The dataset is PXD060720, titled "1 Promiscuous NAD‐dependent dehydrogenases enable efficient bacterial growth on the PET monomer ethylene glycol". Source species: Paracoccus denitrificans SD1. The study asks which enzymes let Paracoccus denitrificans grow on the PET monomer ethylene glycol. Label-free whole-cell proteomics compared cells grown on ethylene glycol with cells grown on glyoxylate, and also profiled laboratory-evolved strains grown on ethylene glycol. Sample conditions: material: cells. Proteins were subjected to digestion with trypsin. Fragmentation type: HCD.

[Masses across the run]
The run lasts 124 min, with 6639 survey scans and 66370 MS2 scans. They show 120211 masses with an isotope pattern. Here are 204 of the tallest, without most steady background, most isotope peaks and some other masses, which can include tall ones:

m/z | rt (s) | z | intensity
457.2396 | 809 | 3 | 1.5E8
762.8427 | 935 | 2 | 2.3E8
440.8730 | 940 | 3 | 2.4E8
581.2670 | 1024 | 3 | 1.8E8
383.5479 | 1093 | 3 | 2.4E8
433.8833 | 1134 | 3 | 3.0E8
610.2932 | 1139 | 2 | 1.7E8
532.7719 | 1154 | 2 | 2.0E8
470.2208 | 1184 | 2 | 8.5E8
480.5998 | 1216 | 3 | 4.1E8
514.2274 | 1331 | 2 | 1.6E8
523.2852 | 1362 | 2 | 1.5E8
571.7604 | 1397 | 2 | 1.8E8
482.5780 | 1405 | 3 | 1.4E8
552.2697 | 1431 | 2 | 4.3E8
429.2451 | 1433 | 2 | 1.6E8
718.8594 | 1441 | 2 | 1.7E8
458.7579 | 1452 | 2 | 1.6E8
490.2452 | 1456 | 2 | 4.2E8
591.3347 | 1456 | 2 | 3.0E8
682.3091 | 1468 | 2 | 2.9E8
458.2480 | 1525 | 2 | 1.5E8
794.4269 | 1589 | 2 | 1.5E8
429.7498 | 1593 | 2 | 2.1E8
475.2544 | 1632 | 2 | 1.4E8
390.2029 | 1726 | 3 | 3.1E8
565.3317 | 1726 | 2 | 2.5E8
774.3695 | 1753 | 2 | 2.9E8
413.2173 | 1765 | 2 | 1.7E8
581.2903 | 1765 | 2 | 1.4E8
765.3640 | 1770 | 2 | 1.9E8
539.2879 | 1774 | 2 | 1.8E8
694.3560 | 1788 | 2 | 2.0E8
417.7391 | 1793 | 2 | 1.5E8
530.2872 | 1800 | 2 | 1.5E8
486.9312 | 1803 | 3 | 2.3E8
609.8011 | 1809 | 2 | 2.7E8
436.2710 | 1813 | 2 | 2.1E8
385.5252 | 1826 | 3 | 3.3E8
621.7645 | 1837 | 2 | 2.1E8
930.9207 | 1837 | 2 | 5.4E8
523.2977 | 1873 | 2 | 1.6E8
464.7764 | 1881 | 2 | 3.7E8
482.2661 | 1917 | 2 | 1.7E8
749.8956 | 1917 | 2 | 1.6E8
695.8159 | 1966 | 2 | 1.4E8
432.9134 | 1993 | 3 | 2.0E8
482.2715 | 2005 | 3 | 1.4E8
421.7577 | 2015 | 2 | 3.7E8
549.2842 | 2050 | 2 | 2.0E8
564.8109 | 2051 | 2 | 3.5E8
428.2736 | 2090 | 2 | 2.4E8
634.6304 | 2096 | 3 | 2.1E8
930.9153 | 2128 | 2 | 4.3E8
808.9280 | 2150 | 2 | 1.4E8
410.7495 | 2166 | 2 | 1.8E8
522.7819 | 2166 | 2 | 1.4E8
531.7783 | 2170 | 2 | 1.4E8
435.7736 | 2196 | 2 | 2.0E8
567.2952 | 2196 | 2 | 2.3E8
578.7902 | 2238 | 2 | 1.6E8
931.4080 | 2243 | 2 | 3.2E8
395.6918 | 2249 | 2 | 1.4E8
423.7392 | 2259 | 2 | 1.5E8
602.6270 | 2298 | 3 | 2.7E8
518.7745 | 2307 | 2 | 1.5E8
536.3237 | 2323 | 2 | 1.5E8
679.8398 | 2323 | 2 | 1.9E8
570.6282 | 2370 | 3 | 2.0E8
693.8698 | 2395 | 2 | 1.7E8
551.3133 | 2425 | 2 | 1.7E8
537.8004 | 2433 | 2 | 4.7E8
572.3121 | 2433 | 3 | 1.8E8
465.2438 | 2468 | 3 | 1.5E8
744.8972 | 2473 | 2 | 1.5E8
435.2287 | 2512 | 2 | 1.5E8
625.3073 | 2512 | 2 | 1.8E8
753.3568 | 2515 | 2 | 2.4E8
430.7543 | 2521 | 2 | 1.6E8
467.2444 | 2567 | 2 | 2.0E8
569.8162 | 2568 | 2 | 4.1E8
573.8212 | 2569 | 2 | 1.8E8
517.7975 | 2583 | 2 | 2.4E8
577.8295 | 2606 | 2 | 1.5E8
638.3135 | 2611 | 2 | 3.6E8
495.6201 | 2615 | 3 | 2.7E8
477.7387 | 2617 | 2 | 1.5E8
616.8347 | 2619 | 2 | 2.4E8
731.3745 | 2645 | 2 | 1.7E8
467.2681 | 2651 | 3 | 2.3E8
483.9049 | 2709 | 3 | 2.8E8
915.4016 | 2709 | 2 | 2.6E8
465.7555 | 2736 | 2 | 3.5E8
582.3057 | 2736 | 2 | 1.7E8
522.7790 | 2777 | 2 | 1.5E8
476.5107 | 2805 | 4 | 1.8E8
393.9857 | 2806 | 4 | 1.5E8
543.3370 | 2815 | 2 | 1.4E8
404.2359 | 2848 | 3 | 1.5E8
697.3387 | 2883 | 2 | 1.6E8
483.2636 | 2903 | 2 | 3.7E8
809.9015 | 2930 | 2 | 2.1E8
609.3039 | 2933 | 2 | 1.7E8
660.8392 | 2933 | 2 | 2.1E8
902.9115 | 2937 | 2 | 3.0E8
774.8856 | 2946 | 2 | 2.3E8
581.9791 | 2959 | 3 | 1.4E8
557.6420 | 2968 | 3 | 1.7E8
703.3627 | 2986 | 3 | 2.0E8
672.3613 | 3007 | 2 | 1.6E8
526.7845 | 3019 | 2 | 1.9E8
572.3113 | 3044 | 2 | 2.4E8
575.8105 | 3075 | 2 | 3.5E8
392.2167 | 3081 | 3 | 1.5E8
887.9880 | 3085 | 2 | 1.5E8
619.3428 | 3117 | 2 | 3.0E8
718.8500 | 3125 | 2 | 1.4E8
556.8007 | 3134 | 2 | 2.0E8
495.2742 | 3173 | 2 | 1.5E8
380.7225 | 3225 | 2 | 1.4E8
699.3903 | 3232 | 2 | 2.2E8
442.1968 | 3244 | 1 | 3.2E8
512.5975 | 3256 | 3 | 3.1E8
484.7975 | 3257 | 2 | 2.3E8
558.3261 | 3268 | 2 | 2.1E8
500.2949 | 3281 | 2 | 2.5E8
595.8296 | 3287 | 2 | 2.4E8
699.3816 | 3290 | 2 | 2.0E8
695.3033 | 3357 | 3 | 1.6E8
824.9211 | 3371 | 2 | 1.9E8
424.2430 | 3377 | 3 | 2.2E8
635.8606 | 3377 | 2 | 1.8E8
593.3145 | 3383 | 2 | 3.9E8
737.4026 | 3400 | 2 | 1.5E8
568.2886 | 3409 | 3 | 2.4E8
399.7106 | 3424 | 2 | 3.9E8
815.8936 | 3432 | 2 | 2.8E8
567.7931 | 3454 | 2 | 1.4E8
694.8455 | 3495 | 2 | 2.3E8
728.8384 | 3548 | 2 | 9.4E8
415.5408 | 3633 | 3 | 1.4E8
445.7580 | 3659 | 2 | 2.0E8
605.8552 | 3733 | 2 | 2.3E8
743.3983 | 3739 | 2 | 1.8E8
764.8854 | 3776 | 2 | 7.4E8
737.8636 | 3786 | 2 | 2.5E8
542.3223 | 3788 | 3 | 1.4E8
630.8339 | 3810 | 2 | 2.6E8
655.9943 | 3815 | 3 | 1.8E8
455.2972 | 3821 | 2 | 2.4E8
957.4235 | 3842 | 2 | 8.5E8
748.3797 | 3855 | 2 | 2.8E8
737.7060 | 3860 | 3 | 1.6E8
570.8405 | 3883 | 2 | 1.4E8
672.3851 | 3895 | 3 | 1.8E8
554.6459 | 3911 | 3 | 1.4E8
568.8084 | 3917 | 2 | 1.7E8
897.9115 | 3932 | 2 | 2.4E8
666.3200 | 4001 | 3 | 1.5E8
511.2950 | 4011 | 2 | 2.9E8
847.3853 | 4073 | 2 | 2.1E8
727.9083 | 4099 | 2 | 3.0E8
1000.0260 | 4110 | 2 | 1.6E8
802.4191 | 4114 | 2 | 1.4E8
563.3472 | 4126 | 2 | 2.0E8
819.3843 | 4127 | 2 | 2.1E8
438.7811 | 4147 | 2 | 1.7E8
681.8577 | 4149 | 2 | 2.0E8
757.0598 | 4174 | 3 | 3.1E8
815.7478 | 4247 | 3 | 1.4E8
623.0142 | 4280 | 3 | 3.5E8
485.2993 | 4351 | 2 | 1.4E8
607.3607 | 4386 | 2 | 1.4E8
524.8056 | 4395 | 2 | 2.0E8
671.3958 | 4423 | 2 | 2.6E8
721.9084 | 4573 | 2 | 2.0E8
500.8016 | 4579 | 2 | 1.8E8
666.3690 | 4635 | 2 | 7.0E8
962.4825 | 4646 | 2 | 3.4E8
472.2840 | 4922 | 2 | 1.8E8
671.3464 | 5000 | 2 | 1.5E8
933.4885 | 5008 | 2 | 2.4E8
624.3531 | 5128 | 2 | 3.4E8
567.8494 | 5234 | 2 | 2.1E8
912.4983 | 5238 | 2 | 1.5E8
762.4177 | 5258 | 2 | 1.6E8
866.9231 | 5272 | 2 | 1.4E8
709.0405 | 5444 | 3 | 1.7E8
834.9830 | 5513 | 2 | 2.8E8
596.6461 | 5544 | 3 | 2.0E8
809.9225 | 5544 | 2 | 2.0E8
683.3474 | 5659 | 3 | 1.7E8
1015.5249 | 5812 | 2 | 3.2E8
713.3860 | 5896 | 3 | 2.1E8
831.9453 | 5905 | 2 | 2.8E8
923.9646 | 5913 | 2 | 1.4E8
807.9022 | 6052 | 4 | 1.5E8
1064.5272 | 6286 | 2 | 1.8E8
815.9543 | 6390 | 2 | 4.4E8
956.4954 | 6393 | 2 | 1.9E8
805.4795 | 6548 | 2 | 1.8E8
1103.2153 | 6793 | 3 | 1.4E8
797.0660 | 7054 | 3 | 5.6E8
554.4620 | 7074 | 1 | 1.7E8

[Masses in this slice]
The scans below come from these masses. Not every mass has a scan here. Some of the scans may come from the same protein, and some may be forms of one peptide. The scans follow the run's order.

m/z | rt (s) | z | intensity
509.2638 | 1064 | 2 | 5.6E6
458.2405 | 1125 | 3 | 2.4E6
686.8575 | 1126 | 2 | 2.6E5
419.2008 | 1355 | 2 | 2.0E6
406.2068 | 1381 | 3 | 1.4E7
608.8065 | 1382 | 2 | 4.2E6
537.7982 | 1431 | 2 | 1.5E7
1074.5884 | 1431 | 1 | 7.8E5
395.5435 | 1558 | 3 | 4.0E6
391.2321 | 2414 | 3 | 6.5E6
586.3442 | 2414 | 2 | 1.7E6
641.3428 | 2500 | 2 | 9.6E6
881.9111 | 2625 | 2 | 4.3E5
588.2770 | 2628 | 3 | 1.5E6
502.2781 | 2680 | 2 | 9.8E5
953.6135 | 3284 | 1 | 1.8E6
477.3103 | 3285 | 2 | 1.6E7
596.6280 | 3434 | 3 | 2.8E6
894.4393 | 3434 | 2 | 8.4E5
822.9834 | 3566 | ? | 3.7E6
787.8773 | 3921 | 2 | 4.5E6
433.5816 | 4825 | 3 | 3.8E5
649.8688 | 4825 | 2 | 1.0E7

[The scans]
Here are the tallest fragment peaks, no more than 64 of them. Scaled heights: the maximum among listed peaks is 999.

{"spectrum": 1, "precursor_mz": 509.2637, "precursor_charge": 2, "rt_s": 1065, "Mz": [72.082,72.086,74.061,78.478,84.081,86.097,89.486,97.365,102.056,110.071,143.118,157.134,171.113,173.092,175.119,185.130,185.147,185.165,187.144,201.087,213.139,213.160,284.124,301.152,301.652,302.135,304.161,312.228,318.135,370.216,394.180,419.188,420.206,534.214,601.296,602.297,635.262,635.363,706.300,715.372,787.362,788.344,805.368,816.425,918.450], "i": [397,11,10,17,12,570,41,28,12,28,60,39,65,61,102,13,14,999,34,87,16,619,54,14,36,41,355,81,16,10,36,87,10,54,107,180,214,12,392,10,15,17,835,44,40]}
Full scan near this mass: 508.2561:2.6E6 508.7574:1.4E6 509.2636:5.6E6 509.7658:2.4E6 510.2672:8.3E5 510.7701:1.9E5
Fragment assignments: 175.119 -> y_1+, 304.161 -> y_2+, 419.188 -> y_3+, 534.214 -> y_4+, 635.262 -> y_5+, 318.135 -> y_5++, 706.300 -> y_6+, 805.368 -> y_7+, 918.450 -> y_8+, 213.160 -> b_2+, 312.228 -> b_3+, 787.362 -> y_7-H2O+, 788.344 -> y_7-NH3+, 394.180 -> y_7-H2O++, 185.165 -> a_2+, 143.118 -> internal VA-CO, 171.113 -> internal VA, 173.092 -> internal AT, 72.082 -> imm(V), 74.061 -> imm(T), 86.097 -> imm(L/I), 102.056 -> imm(E)
ID: VIVATDDER [0.99]

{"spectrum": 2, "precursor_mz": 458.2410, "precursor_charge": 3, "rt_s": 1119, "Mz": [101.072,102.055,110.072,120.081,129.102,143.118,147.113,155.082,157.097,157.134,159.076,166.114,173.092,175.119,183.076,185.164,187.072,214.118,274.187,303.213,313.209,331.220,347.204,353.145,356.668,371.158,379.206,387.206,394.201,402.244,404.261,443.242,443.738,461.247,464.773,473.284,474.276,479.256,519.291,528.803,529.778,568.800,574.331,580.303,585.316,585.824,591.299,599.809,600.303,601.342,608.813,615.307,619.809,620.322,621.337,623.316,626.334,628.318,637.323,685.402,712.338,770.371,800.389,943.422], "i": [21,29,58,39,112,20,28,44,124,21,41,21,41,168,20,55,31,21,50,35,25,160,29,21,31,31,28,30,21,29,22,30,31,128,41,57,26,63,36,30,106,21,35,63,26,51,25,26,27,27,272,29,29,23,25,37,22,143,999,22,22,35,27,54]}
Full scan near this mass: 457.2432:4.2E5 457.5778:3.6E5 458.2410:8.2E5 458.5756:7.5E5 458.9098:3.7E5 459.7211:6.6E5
Fragment assignments: 175.119 -> y_1+, 331.220 -> y_2+, 166.114 -> y_2++, 394.201 -> y_6++, 443.738 -> y_7++, 479.256 -> y_8++, 529.778 -> y_9++, 580.303 -> y_10++, 387.206 -> y_10+++, 608.813 -> y_11++, 637.323 -> y_12++, 157.097 -> b_2+, 214.118 -> b_3+, 313.209 -> y_2-H2O+, 770.371 -> y_6-NH3+, 600.303 -> y_11-NH3++, 628.318 -> y_12-H2O++, 129.102 -> a_2+, 155.082 -> internal TA-H2O, 159.076 -> internal GT, 173.092 -> internal TA, 110.072 -> imm(H), 120.081 -> imm(F)
ID: VGGTTAVFGHDRR [0.99]
Further peaks fit a co-eluting peptide: KDRVDDALNATR, 3+, precursor 458.58. Ions: 347.204 -> y_3+, 461.247 -> y_4+, 574.331 -> y_5+, 800.389 -> b_7+

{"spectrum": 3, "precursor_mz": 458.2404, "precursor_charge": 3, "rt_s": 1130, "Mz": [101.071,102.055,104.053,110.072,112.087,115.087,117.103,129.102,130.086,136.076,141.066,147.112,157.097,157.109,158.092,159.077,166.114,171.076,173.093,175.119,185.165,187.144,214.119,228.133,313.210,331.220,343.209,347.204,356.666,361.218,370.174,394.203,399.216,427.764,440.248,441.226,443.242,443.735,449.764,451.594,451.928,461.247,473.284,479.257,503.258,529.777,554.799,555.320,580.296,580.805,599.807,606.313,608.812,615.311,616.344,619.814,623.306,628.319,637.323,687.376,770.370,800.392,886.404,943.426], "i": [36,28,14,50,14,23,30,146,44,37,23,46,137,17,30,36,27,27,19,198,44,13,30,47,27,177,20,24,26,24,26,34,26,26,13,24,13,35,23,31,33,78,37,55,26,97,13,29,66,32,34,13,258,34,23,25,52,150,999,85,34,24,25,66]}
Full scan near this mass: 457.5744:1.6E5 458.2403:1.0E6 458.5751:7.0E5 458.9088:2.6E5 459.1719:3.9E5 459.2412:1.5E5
Same precursor as scan 2 and at about the same time. Shared peaks include scan 2's y_2++, y_6++, y_7++, y_8++, y_9++, y_10++, y_11++ and y_12++.
Fragment assignments: 175.119 -> y_1+, 331.220 -> y_2+, 166.114 -> y_2++, 394.203 -> y_6++, 443.735 -> y_7++, 479.257 -> y_8++, 529.777 -> y_9++, 580.296 -> y_10++, 608.812 -> y_11++, 637.323 -> y_12++, 157.097 -> b_2+, 214.119 -> b_3+, 599.807 -> b_12++, 157.109 -> y_1-H2O+, 158.092 -> y_1-NH3+, 313.210 -> y_2-H2O+, 623.306 -> y_5-NH3+, 770.370 -> y_6-NH3+, 628.319 -> y_12-H2O++, 129.102 -> a_2+, 141.066 -> internal GT-H2O, 159.077 -> internal GT, 173.093 -> internal TA, 441.226 -> internal VFGH, 110.072 -> imm(H), 112.087 -> imm(R-NH3)
ID: VGGTTAVFGHDRR [0.99]

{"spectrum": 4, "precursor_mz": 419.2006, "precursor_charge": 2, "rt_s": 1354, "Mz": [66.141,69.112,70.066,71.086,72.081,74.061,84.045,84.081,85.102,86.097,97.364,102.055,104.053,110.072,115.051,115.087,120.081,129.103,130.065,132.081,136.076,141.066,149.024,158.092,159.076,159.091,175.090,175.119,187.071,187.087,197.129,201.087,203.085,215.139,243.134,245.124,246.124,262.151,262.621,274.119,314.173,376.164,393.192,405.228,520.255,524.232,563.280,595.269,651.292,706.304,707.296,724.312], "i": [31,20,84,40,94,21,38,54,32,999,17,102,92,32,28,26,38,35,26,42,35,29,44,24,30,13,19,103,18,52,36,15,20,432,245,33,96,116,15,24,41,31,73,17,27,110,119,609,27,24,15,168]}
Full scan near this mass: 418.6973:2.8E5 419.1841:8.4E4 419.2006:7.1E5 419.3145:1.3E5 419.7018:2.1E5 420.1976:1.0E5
Fragment assignments: 175.119 -> y_1+, 262.151 -> y_2+, 393.192 -> y_3+, 524.232 -> y_4+, 262.621 -> y_4++, 595.269 -> y_5+, 724.312 -> y_6+, 243.134 -> b_2+, 314.173 -> b_3+, 158.092 -> y_1-NH3+, 245.124 -> y_2-NH3+, 376.164 -> y_3-NH3+, 706.304 -> y_6-H2O+, 215.139 -> a_2+, 175.090 -> internal AM-CO, 201.087 -> internal EA, 203.085 -> internal AM, 84.045 -> imm(E-H2O), 86.097 -> imm(L/I), 102.055 -> imm(E), 104.053 -> imm(M)
ID: LEAMMSR [0.99]

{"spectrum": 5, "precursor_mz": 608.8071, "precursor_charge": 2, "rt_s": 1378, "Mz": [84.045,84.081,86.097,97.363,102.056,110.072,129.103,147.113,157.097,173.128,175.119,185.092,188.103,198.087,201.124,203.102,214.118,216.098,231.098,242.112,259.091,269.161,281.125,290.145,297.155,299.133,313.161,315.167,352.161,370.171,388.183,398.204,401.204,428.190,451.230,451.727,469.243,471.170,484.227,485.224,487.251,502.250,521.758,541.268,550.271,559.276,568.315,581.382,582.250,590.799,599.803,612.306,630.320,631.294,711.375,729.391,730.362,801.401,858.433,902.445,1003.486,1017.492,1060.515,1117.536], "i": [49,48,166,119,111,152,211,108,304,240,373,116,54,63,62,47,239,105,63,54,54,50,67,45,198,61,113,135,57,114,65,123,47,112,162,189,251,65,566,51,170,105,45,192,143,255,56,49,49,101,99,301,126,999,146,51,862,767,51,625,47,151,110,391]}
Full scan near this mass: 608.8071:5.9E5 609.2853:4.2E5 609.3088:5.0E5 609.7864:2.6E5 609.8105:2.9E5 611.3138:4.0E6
Compared with scan 3, the neutral mass is about 156.10 Da lighter. Recurring here: scan 3's b_2+, b_3+ and y_1+. Moved by the same mass, divided by the ion's charge: that scan's y_8++ to 401.204 (y_7++ here), y_9++ to 451.727 (y_8++ here), y_10++ to 502.250 (y_9++ here), y_12++ to 559.276 (y_11++ here).
Fragment assignments: 175.119 -> y_1+, 290.145 -> y_2+, 484.227 -> y_4+, 631.294 -> y_5+, 730.362 -> y_6+, 801.401 -> y_7+, 401.204 -> y_7++, 902.445 -> y_8+, 451.727 -> y_8++, 1003.486 -> y_9+, 502.250 -> y_9++, 1060.515 -> y_10+, 1117.536 -> y_11+, 559.276 -> y_11++, 157.097 -> b_2+, 214.118 -> b_3+, 315.167 -> b_4+, 487.251 -> b_6+, 550.271 -> y_11-H2O++, 297.155 -> b_4-H2O+, 398.204 -> b_5-H2O+, 469.243 -> b_6-H2O+, 129.103 -> a_2+, 599.803 -> prec-H2O++, 185.092 -> internal TT-H2O, 198.087 -> internal GGT-H2O, 203.102 -> internal TT, 216.098 -> internal GGT, 110.072 -> imm(H)
ID: VGGTTAVFGHDR [0.99]

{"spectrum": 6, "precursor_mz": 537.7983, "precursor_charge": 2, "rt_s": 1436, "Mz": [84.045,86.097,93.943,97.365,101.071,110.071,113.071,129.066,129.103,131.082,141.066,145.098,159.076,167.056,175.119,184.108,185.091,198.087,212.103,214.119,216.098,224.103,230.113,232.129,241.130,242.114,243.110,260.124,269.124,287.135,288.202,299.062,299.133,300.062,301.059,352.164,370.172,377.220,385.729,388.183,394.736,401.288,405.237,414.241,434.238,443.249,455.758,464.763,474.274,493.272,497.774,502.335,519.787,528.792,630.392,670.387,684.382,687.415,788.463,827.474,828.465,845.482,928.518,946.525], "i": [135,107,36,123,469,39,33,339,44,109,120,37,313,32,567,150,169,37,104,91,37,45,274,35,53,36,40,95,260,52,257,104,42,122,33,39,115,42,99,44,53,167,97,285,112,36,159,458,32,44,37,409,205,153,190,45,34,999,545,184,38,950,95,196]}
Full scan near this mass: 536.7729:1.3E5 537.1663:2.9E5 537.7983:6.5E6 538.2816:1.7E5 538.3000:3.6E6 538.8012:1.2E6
Fragment assignments: 175.119 -> y_1+, 288.202 -> y_2+, 401.288 -> y_3+, 502.335 -> y_4+, 630.392 -> y_5+, 687.415 -> y_6+, 788.463 -> y_7+, 394.736 -> y_7++, 845.482 -> y_8+, 946.525 -> y_9+, 129.066 -> b_2+, 230.113 -> b_3+, 287.135 -> b_4+, 388.183 -> b_5+, 670.387 -> y_6-NH3+, 385.729 -> y_7-H2O++, 827.474 -> y_8-H2O+, 828.465 -> y_8-NH3+, 414.241 -> y_8-H2O++, 928.518 -> y_9-H2O+, 464.763 -> y_9-H2O++, 212.103 -> b_3-H2O+, 269.124 -> b_4-H2O+, 370.172 -> b_5-H2O+, 101.071 -> a_2+, 528.792 -> prec-H2O++, 131.082 -> internal TG-CO, 141.066 -> internal TG-H2O, 159.076 -> internal TG, 198.087 -> internal GTG-H2O, 216.098 -> internal GTG, 242.114 -> internal TGT-H2O, 260.124 -> internal TGT, 84.045 -> imm(Q-NH3), 86.097 -> imm(L/I)
ID: GATGTGQTLIR [0.99]

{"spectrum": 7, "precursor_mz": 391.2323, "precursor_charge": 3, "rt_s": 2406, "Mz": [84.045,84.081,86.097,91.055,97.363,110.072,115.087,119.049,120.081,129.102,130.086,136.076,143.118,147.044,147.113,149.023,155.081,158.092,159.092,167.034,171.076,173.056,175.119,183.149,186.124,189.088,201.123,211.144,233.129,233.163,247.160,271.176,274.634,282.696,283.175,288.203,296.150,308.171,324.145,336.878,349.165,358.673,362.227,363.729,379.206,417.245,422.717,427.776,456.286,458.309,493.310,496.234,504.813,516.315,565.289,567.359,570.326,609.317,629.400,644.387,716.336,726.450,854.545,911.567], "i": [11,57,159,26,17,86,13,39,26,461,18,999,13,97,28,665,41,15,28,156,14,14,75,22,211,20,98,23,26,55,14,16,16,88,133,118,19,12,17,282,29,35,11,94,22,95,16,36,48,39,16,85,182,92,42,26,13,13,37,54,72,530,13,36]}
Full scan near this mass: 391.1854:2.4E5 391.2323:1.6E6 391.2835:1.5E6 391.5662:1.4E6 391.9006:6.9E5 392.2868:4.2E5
Fragment assignments: 175.119 -> y_1+, 288.203 -> y_2+, 417.245 -> y_3+, 516.315 -> y_4+, 629.400 -> y_5+, 726.450 -> y_6+, 363.729 -> y_6++, 854.545 -> y_7+, 427.776 -> y_7++, 911.567 -> y_8+, 456.286 -> y_8++, 504.813 -> y_9++, 336.878 -> y_9+++, 158.092 -> y_1-NH3+, 271.176 -> y_2-NH3+, 233.129 -> a_2+, 155.081 -> internal PG, 183.149 -> internal PL-CO, 186.124 -> internal GK, 211.144 -> internal PL, 283.175 -> internal PGK, 493.310 -> internal PGKPL, 84.045 -> imm(E-H2O), 84.081 -> imm(K-NH3), 86.097 -> imm(L/I), 136.076 -> imm(Y)
ID: YPGKPLVELR [0.99]

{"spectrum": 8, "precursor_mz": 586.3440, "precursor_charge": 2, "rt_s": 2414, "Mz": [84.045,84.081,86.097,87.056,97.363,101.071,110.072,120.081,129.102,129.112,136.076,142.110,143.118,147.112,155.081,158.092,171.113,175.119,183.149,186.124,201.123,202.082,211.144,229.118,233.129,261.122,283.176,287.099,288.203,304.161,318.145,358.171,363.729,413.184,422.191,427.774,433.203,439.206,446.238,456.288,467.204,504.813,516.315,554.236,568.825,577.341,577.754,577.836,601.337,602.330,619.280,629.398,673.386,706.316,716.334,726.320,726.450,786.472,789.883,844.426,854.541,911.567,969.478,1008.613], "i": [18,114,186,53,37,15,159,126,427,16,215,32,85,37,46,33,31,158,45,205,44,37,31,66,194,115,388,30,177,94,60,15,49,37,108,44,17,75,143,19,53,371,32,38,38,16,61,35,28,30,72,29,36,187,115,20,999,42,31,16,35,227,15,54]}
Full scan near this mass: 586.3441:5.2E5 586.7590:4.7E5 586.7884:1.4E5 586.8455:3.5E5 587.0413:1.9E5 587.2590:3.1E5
Same neutral mass as scan 7, in a different charge state and at about the same time. Recurring here: that scan's y_5+, y_6+, y_6++, y_7+, y_7++, y_8+, y_8++ and y_9++.
Fragment assignments: 175.119 -> y_1+, 288.203 -> y_2+, 516.315 -> y_4+, 629.398 -> y_5+, 726.450 -> y_6+, 363.729 -> y_6++, 854.541 -> y_7+, 427.774 -> y_7++, 911.567 -> y_8+, 456.288 -> y_8++, 1008.613 -> y_9+, 504.813 -> y_9++, 261.122 -> b_2+, 318.145 -> b_3+, 446.238 -> b_4+, 158.092 -> y_1-NH3+, 233.129 -> a_2+, 577.341 -> prec-H2O++, 577.836 -> prec-NH3++, 155.081 -> internal PG, 183.149 -> internal PL-CO, 186.124 -> internal GK, 201.123 -> internal VE-CO, 211.144 -> internal PL, 229.118 -> internal VE, 283.176 -> internal PGK, 84.045 -> imm(E-H2O), 84.081 -> imm(K-NH3), 86.097 -> imm(L/I), 129.112 -> imm(R), 136.076 -> imm(Y)
ID: YPGKPLVELR [0.99]

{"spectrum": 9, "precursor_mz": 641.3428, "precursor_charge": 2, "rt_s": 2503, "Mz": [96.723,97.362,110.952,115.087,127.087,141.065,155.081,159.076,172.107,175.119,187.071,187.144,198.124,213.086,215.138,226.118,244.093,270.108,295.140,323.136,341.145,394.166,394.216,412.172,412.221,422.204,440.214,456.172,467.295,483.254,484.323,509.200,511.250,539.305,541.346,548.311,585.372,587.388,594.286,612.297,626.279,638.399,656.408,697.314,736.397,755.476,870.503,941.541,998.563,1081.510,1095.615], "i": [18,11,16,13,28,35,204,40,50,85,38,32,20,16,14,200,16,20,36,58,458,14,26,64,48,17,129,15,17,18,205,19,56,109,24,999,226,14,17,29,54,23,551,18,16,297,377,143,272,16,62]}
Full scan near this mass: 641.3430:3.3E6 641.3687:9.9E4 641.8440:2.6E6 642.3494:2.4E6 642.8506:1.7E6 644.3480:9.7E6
Fragment assignments: 175.119 -> y_1+, 484.323 -> y_4+, 585.372 -> y_5+, 656.408 -> y_6+, 755.476 -> y_7+, 870.503 -> y_8+, 941.541 -> y_9+, 998.563 -> y_10+, 1095.615 -> y_11+, 548.311 -> y_11++, 187.071 -> b_2+, 341.145 -> b_4+, 626.279 -> b_7+, 697.314 -> b_8+, 467.295 -> y_4-NH3+, 638.399 -> y_6-H2O+, 539.305 -> y_11-H2O++, 323.136 -> b_4-H2O+, 509.200 -> b_6-H2O+, 159.076 -> a_2+, 127.087 -> internal PG-CO, 155.081 -> internal PG, 213.086 -> internal DP, 226.118 -> internal PGA, 244.093 -> internal GAD, 270.108 -> internal DPG, 440.214 -> internal PGADV, 511.250 -> internal PGADVA
ID: ADPGADVATPVLR [0.99]

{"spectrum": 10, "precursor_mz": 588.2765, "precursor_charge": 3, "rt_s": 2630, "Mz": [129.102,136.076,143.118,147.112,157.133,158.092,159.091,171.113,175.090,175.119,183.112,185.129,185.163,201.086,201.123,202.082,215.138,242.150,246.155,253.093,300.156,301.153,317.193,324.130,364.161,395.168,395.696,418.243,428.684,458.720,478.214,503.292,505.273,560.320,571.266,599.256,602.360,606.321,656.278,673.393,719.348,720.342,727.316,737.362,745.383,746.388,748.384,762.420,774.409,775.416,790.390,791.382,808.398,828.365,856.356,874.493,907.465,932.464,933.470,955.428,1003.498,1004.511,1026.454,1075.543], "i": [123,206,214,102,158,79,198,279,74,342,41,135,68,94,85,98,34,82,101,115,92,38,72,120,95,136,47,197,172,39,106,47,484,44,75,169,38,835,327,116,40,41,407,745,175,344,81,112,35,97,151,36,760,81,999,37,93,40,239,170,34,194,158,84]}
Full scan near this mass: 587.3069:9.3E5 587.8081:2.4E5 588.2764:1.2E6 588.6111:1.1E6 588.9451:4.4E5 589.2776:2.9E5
Fragment assignments: 175.119 -> y_1+, 246.155 -> y_2+, 317.193 -> y_3+, 418.243 -> y_4+, 505.273 -> y_5+, 606.321 -> y_6+, 737.362 -> y_7+, 808.398 -> y_8+, 907.465 -> y_9+, 720.342 -> y_15++, 253.093 -> b_2+, 324.130 -> b_3+, 395.168 -> b_4+, 599.256 -> b_6+, 656.278 -> b_7+, 727.316 -> b_8+, 364.161 -> b_8++, 856.356 -> b_9+, 428.684 -> b_9++, 955.428 -> b_10+, 478.214 -> b_10++, 1026.454 -> b_11+, 158.092 -> y_1-NH3+, 719.348 -> y_7-H2O+, 790.390 -> y_8-H2O+, 395.696 -> y_8-H2O++, 571.266 -> a_6+, 828.365 -> a_9+, 143.118 -> internal VA-CO, 171.113 -> internal VA, 201.086 -> internal AE, 300.156 -> internal AEV
ID: DHAAGFGAEVAMTSTAAR [0.99]

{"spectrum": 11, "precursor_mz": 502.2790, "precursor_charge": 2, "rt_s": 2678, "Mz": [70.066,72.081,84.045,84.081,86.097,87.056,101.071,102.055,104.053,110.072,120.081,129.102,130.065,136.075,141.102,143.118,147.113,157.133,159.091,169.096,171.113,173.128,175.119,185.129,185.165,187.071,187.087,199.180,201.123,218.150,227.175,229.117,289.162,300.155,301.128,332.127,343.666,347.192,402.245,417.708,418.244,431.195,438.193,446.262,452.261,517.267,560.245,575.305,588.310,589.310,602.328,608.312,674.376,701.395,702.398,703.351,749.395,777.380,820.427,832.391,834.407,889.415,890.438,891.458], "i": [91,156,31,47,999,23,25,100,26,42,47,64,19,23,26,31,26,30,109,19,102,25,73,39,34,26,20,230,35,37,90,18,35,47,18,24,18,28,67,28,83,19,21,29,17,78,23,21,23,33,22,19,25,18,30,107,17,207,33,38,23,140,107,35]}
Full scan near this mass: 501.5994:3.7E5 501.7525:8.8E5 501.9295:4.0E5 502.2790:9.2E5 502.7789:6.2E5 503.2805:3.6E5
Fragment assignments: 147.113 -> y_1+, 218.150 -> y_2+, 347.192 -> y_3+, 446.262 -> y_4+, 575.305 -> y_5+, 674.376 -> y_6+, 777.380 -> y_7+, 227.175 -> b_2+, 129.102 -> y_1-H2O+, 201.123 -> y_2-NH3+, 199.180 -> a_2+, 229.117 -> internal VE, 332.127 -> internal CVE, 431.195 -> internal CVEV, 72.081 -> imm(V), 84.045 -> imm(E-H2O), 84.081 -> imm(K-NH3), 86.097 -> imm(L/I), 102.055 -> imm(E)
ID: ILCVEVEAK [0.90]
Further peaks fit a co-eluting peptide: LGEWDLNR, 2+, precursor 501.75. Ions: 171.113 -> b_2+, 175.119 -> y_1+, 289.162 -> y_2+, 300.155 -> b_3+, 402.245 -> y_3+, 703.351 -> y_5+, 832.391 -> y_6+, 889.415 -> y_7+

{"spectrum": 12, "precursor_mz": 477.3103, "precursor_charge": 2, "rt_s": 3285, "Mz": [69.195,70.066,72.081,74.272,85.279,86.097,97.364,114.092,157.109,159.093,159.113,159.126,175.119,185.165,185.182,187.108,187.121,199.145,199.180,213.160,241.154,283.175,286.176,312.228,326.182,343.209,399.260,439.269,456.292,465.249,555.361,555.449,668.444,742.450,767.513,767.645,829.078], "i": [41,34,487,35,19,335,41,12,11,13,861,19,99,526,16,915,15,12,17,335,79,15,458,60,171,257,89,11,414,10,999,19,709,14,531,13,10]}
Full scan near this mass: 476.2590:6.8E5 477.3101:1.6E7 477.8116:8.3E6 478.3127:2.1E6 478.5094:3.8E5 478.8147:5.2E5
Fragment assignments: 175.119 -> y_1+, 343.209 -> y_3+, 456.292 -> y_4+, 555.361 -> y_5+, 668.444 -> y_6+, 767.513 -> y_7+, 187.108 -> b_2+, 286.176 -> b_3+, 399.260 -> b_4+, 157.109 -> y_1-H2O+, 326.182 -> y_3-NH3+, 439.269 -> y_4-NH3+, 159.113 -> a_2+, 185.165 -> internal VI-CO, 199.145 -> internal VV, 213.160 -> internal VI, 312.228 -> internal VVI, 70.066 -> imm(P), 72.081 -> imm(V), 86.097 -> imm(L/I)
ID: SVVIVIPAR [0.99]

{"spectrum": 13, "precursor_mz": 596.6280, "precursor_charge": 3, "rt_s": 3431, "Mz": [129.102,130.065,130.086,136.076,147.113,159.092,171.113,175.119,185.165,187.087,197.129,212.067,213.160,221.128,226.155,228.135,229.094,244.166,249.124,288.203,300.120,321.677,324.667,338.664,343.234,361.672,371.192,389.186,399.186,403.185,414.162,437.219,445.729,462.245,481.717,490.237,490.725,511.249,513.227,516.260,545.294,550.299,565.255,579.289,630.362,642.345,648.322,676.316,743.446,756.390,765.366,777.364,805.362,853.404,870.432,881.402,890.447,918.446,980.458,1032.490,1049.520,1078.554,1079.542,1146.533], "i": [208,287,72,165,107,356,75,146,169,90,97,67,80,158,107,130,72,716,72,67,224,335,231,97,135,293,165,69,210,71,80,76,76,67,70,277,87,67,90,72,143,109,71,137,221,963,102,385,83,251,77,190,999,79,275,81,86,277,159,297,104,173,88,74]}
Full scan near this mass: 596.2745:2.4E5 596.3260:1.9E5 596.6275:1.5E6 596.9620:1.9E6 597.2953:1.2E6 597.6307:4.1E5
Fragment assignments: 147.113 -> y_1+, 244.166 -> y_2+, 343.234 -> y_3+, 545.294 -> y_5+, 642.345 -> y_6+, 321.677 -> y_6++, 756.390 -> y_7+, 870.432 -> y_8+, 490.237 -> b_4+, 676.316 -> b_5+, 338.664 -> b_5++, 805.362 -> b_6+, 403.185 -> b_6++, 918.446 -> b_7+, 1032.490 -> b_8+, 1146.533 -> b_9+, 129.102 -> y_1-H2O+, 130.086 -> y_1-NH3+, 226.155 -> y_2-H2O+, 853.404 -> y_8-NH3+, 565.255 -> b_9-NH3++, 462.245 -> a_4+, 648.322 -> a_5+, 777.364 -> a_6+, 890.447 -> a_7+, 197.129 -> internal VP, 228.135 -> internal LN, 229.094 -> internal NN, 300.120 -> internal PSD, 399.186 -> internal PSDV, 414.162 -> internal NPSD, 159.092 -> imm(W)
ID: GREFWELNNPSDVPK [0.99]

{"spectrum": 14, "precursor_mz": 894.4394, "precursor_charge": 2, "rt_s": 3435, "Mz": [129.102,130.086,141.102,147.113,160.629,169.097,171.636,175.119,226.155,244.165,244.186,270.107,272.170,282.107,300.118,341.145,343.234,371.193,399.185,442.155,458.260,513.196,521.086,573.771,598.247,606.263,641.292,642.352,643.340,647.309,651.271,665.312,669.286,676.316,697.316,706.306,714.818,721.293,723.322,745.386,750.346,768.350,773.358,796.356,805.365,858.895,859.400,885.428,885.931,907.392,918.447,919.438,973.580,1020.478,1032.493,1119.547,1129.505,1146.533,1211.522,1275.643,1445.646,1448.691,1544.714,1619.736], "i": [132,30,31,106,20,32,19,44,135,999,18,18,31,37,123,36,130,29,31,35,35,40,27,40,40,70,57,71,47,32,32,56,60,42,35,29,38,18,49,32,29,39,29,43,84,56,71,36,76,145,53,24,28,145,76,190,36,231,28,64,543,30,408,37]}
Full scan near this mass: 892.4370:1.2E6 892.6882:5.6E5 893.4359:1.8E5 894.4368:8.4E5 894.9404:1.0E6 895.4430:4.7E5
The same neutral mass as scan 13, at another charge and at about the same time. Shared peaks include that scan's b_6+, b_7+, b_8+, b_9+, y_1+, y_2+, y_3+ and y_6+.
Fragment assignments: 147.113 -> y_1+, 244.165 -> y_2+, 343.234 -> y_3+, 458.260 -> y_4+, 642.352 -> y_6+, 676.316 -> b_5+, 805.365 -> b_6+, 918.447 -> b_7+, 1032.493 -> b_8+, 1146.533 -> b_9+, 573.771 -> b_9++, 1445.646 -> b_12+, 723.322 -> b_12++, 1544.714 -> b_13+, 129.102 -> y_1-H2O+, 130.086 -> y_1-NH3+, 226.155 -> y_2-H2O+, 1129.505 -> b_9-NH3+, 714.818 -> b_12-NH3++, 885.428 -> prec-H2O++, 885.931 -> prec-NH3++, 282.107 -> internal PSD-H2O, 300.118 -> internal PSD, 399.185 -> internal PSDV
ID: GREFWELNNPSDVPK [0.99]

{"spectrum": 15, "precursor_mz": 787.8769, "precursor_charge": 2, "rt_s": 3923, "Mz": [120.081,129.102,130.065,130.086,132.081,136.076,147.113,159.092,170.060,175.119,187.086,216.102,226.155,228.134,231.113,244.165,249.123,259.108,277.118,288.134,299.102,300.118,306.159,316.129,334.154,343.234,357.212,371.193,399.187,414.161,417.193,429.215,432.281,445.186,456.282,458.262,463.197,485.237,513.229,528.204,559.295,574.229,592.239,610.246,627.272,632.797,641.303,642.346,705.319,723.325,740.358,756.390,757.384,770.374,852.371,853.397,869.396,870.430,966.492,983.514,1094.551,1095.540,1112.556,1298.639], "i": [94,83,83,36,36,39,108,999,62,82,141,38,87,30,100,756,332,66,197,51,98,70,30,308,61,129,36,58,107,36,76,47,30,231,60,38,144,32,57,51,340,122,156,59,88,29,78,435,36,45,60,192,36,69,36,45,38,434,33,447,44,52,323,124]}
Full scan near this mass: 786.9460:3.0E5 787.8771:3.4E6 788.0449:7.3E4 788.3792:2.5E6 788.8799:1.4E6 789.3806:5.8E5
Compared with scan 13, the neutral mass is about 213.12 Da lighter. Recurring here: that scan's y_1+, y_2+, y_3+, y_6+, y_7+ and y_8+. Shifted by that mass: that scan's b_4+ to 277.118 (b_2+ here), b_5+ to 463.197 (b_3+ here), b_6+ to 592.239 (b_4+ here), b_7+ to 705.319 (b_5+ here).
Fragment assignments: 147.113 -> y_1+, 244.165 -> y_2+, 343.234 -> y_3+, 458.262 -> y_4+, 642.346 -> y_6+, 756.390 -> y_7+, 870.430 -> y_8+, 983.514 -> y_9+, 1112.556 -> y_10+, 1298.639 -> y_11+, 277.118 -> b_2+, 463.197 -> b_3+, 592.239 -> b_4+, 705.319 -> b_5+, 129.102 -> y_1-H2O+, 130.086 -> y_1-NH3+, 226.155 -> y_2-H2O+, 853.397 -> y_8-NH3+, 966.492 -> y_9-NH3+, 1094.551 -> y_10-H2O+, 1095.540 -> y_10-NH3+, 641.303 -> y_11-NH3++, 259.108 -> b_2-H2O+, 445.186 -> b_3-H2O+, 574.229 -> b_4-H2O+, 249.123 -> a_2+, 228.134 -> internal LN, 288.134 -> internal WE-CO, 300.118 -> internal PSD, 306.159 -> internal FW-CO, 316.129 -> internal WE, 334.154 -> internal FW, 399.187 -> internal PSDV, 414.161 -> internal NPSD, 429.215 -> internal WEL, 120.081 -> imm(F), 159.092 -> imm(W)
ID: EFWELNNPSDVPK [0.99]

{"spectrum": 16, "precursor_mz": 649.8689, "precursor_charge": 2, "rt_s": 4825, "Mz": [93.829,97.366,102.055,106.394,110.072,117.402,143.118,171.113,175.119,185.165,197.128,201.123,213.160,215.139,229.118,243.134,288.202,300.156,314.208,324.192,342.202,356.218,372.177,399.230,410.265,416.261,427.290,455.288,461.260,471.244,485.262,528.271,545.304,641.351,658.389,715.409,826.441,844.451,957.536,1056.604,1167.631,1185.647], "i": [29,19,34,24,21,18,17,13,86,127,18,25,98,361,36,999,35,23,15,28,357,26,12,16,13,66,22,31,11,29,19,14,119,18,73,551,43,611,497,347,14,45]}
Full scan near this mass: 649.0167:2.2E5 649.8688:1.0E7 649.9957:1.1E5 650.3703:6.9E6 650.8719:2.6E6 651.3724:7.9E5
Fragment assignments: 175.119 -> y_1+, 288.202 -> y_2+, 416.261 -> y_3+, 545.304 -> y_4+, 658.389 -> y_5+, 715.409 -> y_6+, 844.451 -> y_7+, 957.536 -> y_8+, 1056.604 -> y_9+, 1185.647 -> y_10+, 243.134 -> b_2+, 342.202 -> b_3+, 455.288 -> b_4+, 641.351 -> b_6+, 399.230 -> y_3-NH3+, 826.441 -> y_7-H2O+, 1167.631 -> y_10-H2O+, 324.192 -> b_3-H2O+, 215.139 -> a_2+, 314.208 -> a_3+, 427.290 -> a_4+, 143.118 -> internal GL-CO, 171.113 -> internal GL, 185.165 -> internal VL-CO, 201.123 -> internal EV-CO, 213.160 -> internal VL, 229.118 -> internal EV, 300.156 -> internal LEG, 471.244 -> internal EVLE, 102.055 -> imm(E)
ID: LEVLEGLEQLR [0.99]

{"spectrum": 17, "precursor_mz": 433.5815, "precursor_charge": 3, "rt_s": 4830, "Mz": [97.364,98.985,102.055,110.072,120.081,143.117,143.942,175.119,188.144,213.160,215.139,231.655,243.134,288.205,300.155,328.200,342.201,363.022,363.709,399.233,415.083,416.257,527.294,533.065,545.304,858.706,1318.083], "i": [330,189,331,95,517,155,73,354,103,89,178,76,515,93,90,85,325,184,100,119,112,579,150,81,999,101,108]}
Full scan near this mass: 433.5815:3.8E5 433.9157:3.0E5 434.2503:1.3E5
The same neutral mass as scan 16, at another charge and at about the same time. The peaks in common include that scan's b_2+, b_3+, y_1+, y_2+, y_3+ and y_4+.
Fragment assignments: 175.119 -> y_1+, 288.205 -> y_2+, 416.257 -> y_3+, 545.304 -> y_4+, 243.134 -> b_2+, 342.201 -> b_3+, 399.233 -> y_3-NH3+, 527.294 -> y_4-H2O+, 215.139 -> a_2+, 213.160 -> internal VL, 300.155 -> internal LEG, 102.055 -> imm(E)
ID: LEVLEGLEQLR [0.99]

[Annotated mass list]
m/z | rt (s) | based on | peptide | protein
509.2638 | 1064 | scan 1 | VIVATDDER | 3-deoxy-manno-octulosonate cytidylyltransferase (A1B4E6)
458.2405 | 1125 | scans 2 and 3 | VGGTTAVFGHDRR | 3-deoxy-manno-octulosonate cytidylyltransferase (A1B4E6)
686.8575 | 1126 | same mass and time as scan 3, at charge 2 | VGGTTAVFGHDRR | 3-deoxy-manno-octulosonate cytidylyltransferase (A1B4E6)
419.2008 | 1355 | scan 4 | LEAMMSR | 3-deoxy-manno-octulosonate cytidylyltransferase (A1B4E6)
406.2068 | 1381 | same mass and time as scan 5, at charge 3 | VGGTTAVFGHDR | 3-deoxy-manno-octulosonate cytidylyltransferase (A1B4E6)
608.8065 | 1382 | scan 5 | VGGTTAVFGHDR | 3-deoxy-manno-octulosonate cytidylyltransferase (A1B4E6)
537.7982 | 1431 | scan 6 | GATGTGQTLIR | 3-deoxy-manno-octulosonate cytidylyltransferase (A1B4E6)
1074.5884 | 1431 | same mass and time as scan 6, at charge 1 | GATGTGQTLIR | 3-deoxy-manno-octulosonate cytidylyltransferase (A1B4E6)
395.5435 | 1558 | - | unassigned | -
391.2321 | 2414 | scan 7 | YPGKPLVELR | 3-deoxy-manno-octulosonate cytidylyltransferase (A1B4E6)
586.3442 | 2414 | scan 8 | YPGKPLVELR | 3-deoxy-manno-octulosonate cytidylyltransferase (A1B4E6)
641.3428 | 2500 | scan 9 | ADPGADVATPVLR | 3-deoxy-manno-octulosonate cytidylyltransferase (A1B4E6)
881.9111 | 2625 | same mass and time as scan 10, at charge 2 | DHAAGFGAEVAMTSTAAR | 3-deoxy-manno-octulosonate cytidylyltransferase (A1B4E6)
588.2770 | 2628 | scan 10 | DHAAGFGAEVAMTSTAAR | 3-deoxy-manno-octulosonate cytidylyltransferase (A1B4E6)
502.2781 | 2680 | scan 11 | ILCVEVEAK | 3-deoxy-manno-octulosonate cytidylyltransferase (A1B4E6)
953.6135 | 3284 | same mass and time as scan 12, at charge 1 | SVVIVIPAR | 3-deoxy-manno-octulosonate cytidylyltransferase (A1B4E6)
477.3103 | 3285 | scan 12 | SVVIVIPAR | 3-deoxy-manno-octulosonate cytidylyltransferase (A1B4E6)
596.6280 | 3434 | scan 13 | GREFWELNNPSDVPK | 3-deoxy-manno-octulosonate cytidylyltransferase (A1B4E6)
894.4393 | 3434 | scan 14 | GREFWELNNPSDVPK | 3-deoxy-manno-octulosonate cytidylyltransferase (A1B4E6)
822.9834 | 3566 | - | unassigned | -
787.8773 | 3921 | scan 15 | EFWELNNPSDVPK | 3-deoxy-manno-octulosonate cytidylyltransferase (A1B4E6)
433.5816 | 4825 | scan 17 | LEVLEGLEQLR | 3-deoxy-manno-octulosonate cytidylyltransferase (A1B4E6)
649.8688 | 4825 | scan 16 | LEVLEGLEQLR | 3-deoxy-manno-octulosonate cytidylyltransferase (A1B4E6)

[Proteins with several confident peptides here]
- Scans 1, 2, 3, 4, 5, 6, 7, 8, 9, 10, 11, 12, 13, 14, 15, 16 and 17: 13 peptides of 3-deoxy-manno-octulosonate cytidylyltransferase (Pden_2299, A1B4E6). These scans cover residues 2-10, 16-36, 51-59, 62-79, 123-135, 153-165, 214-224 and 232-262 of its 266 residues.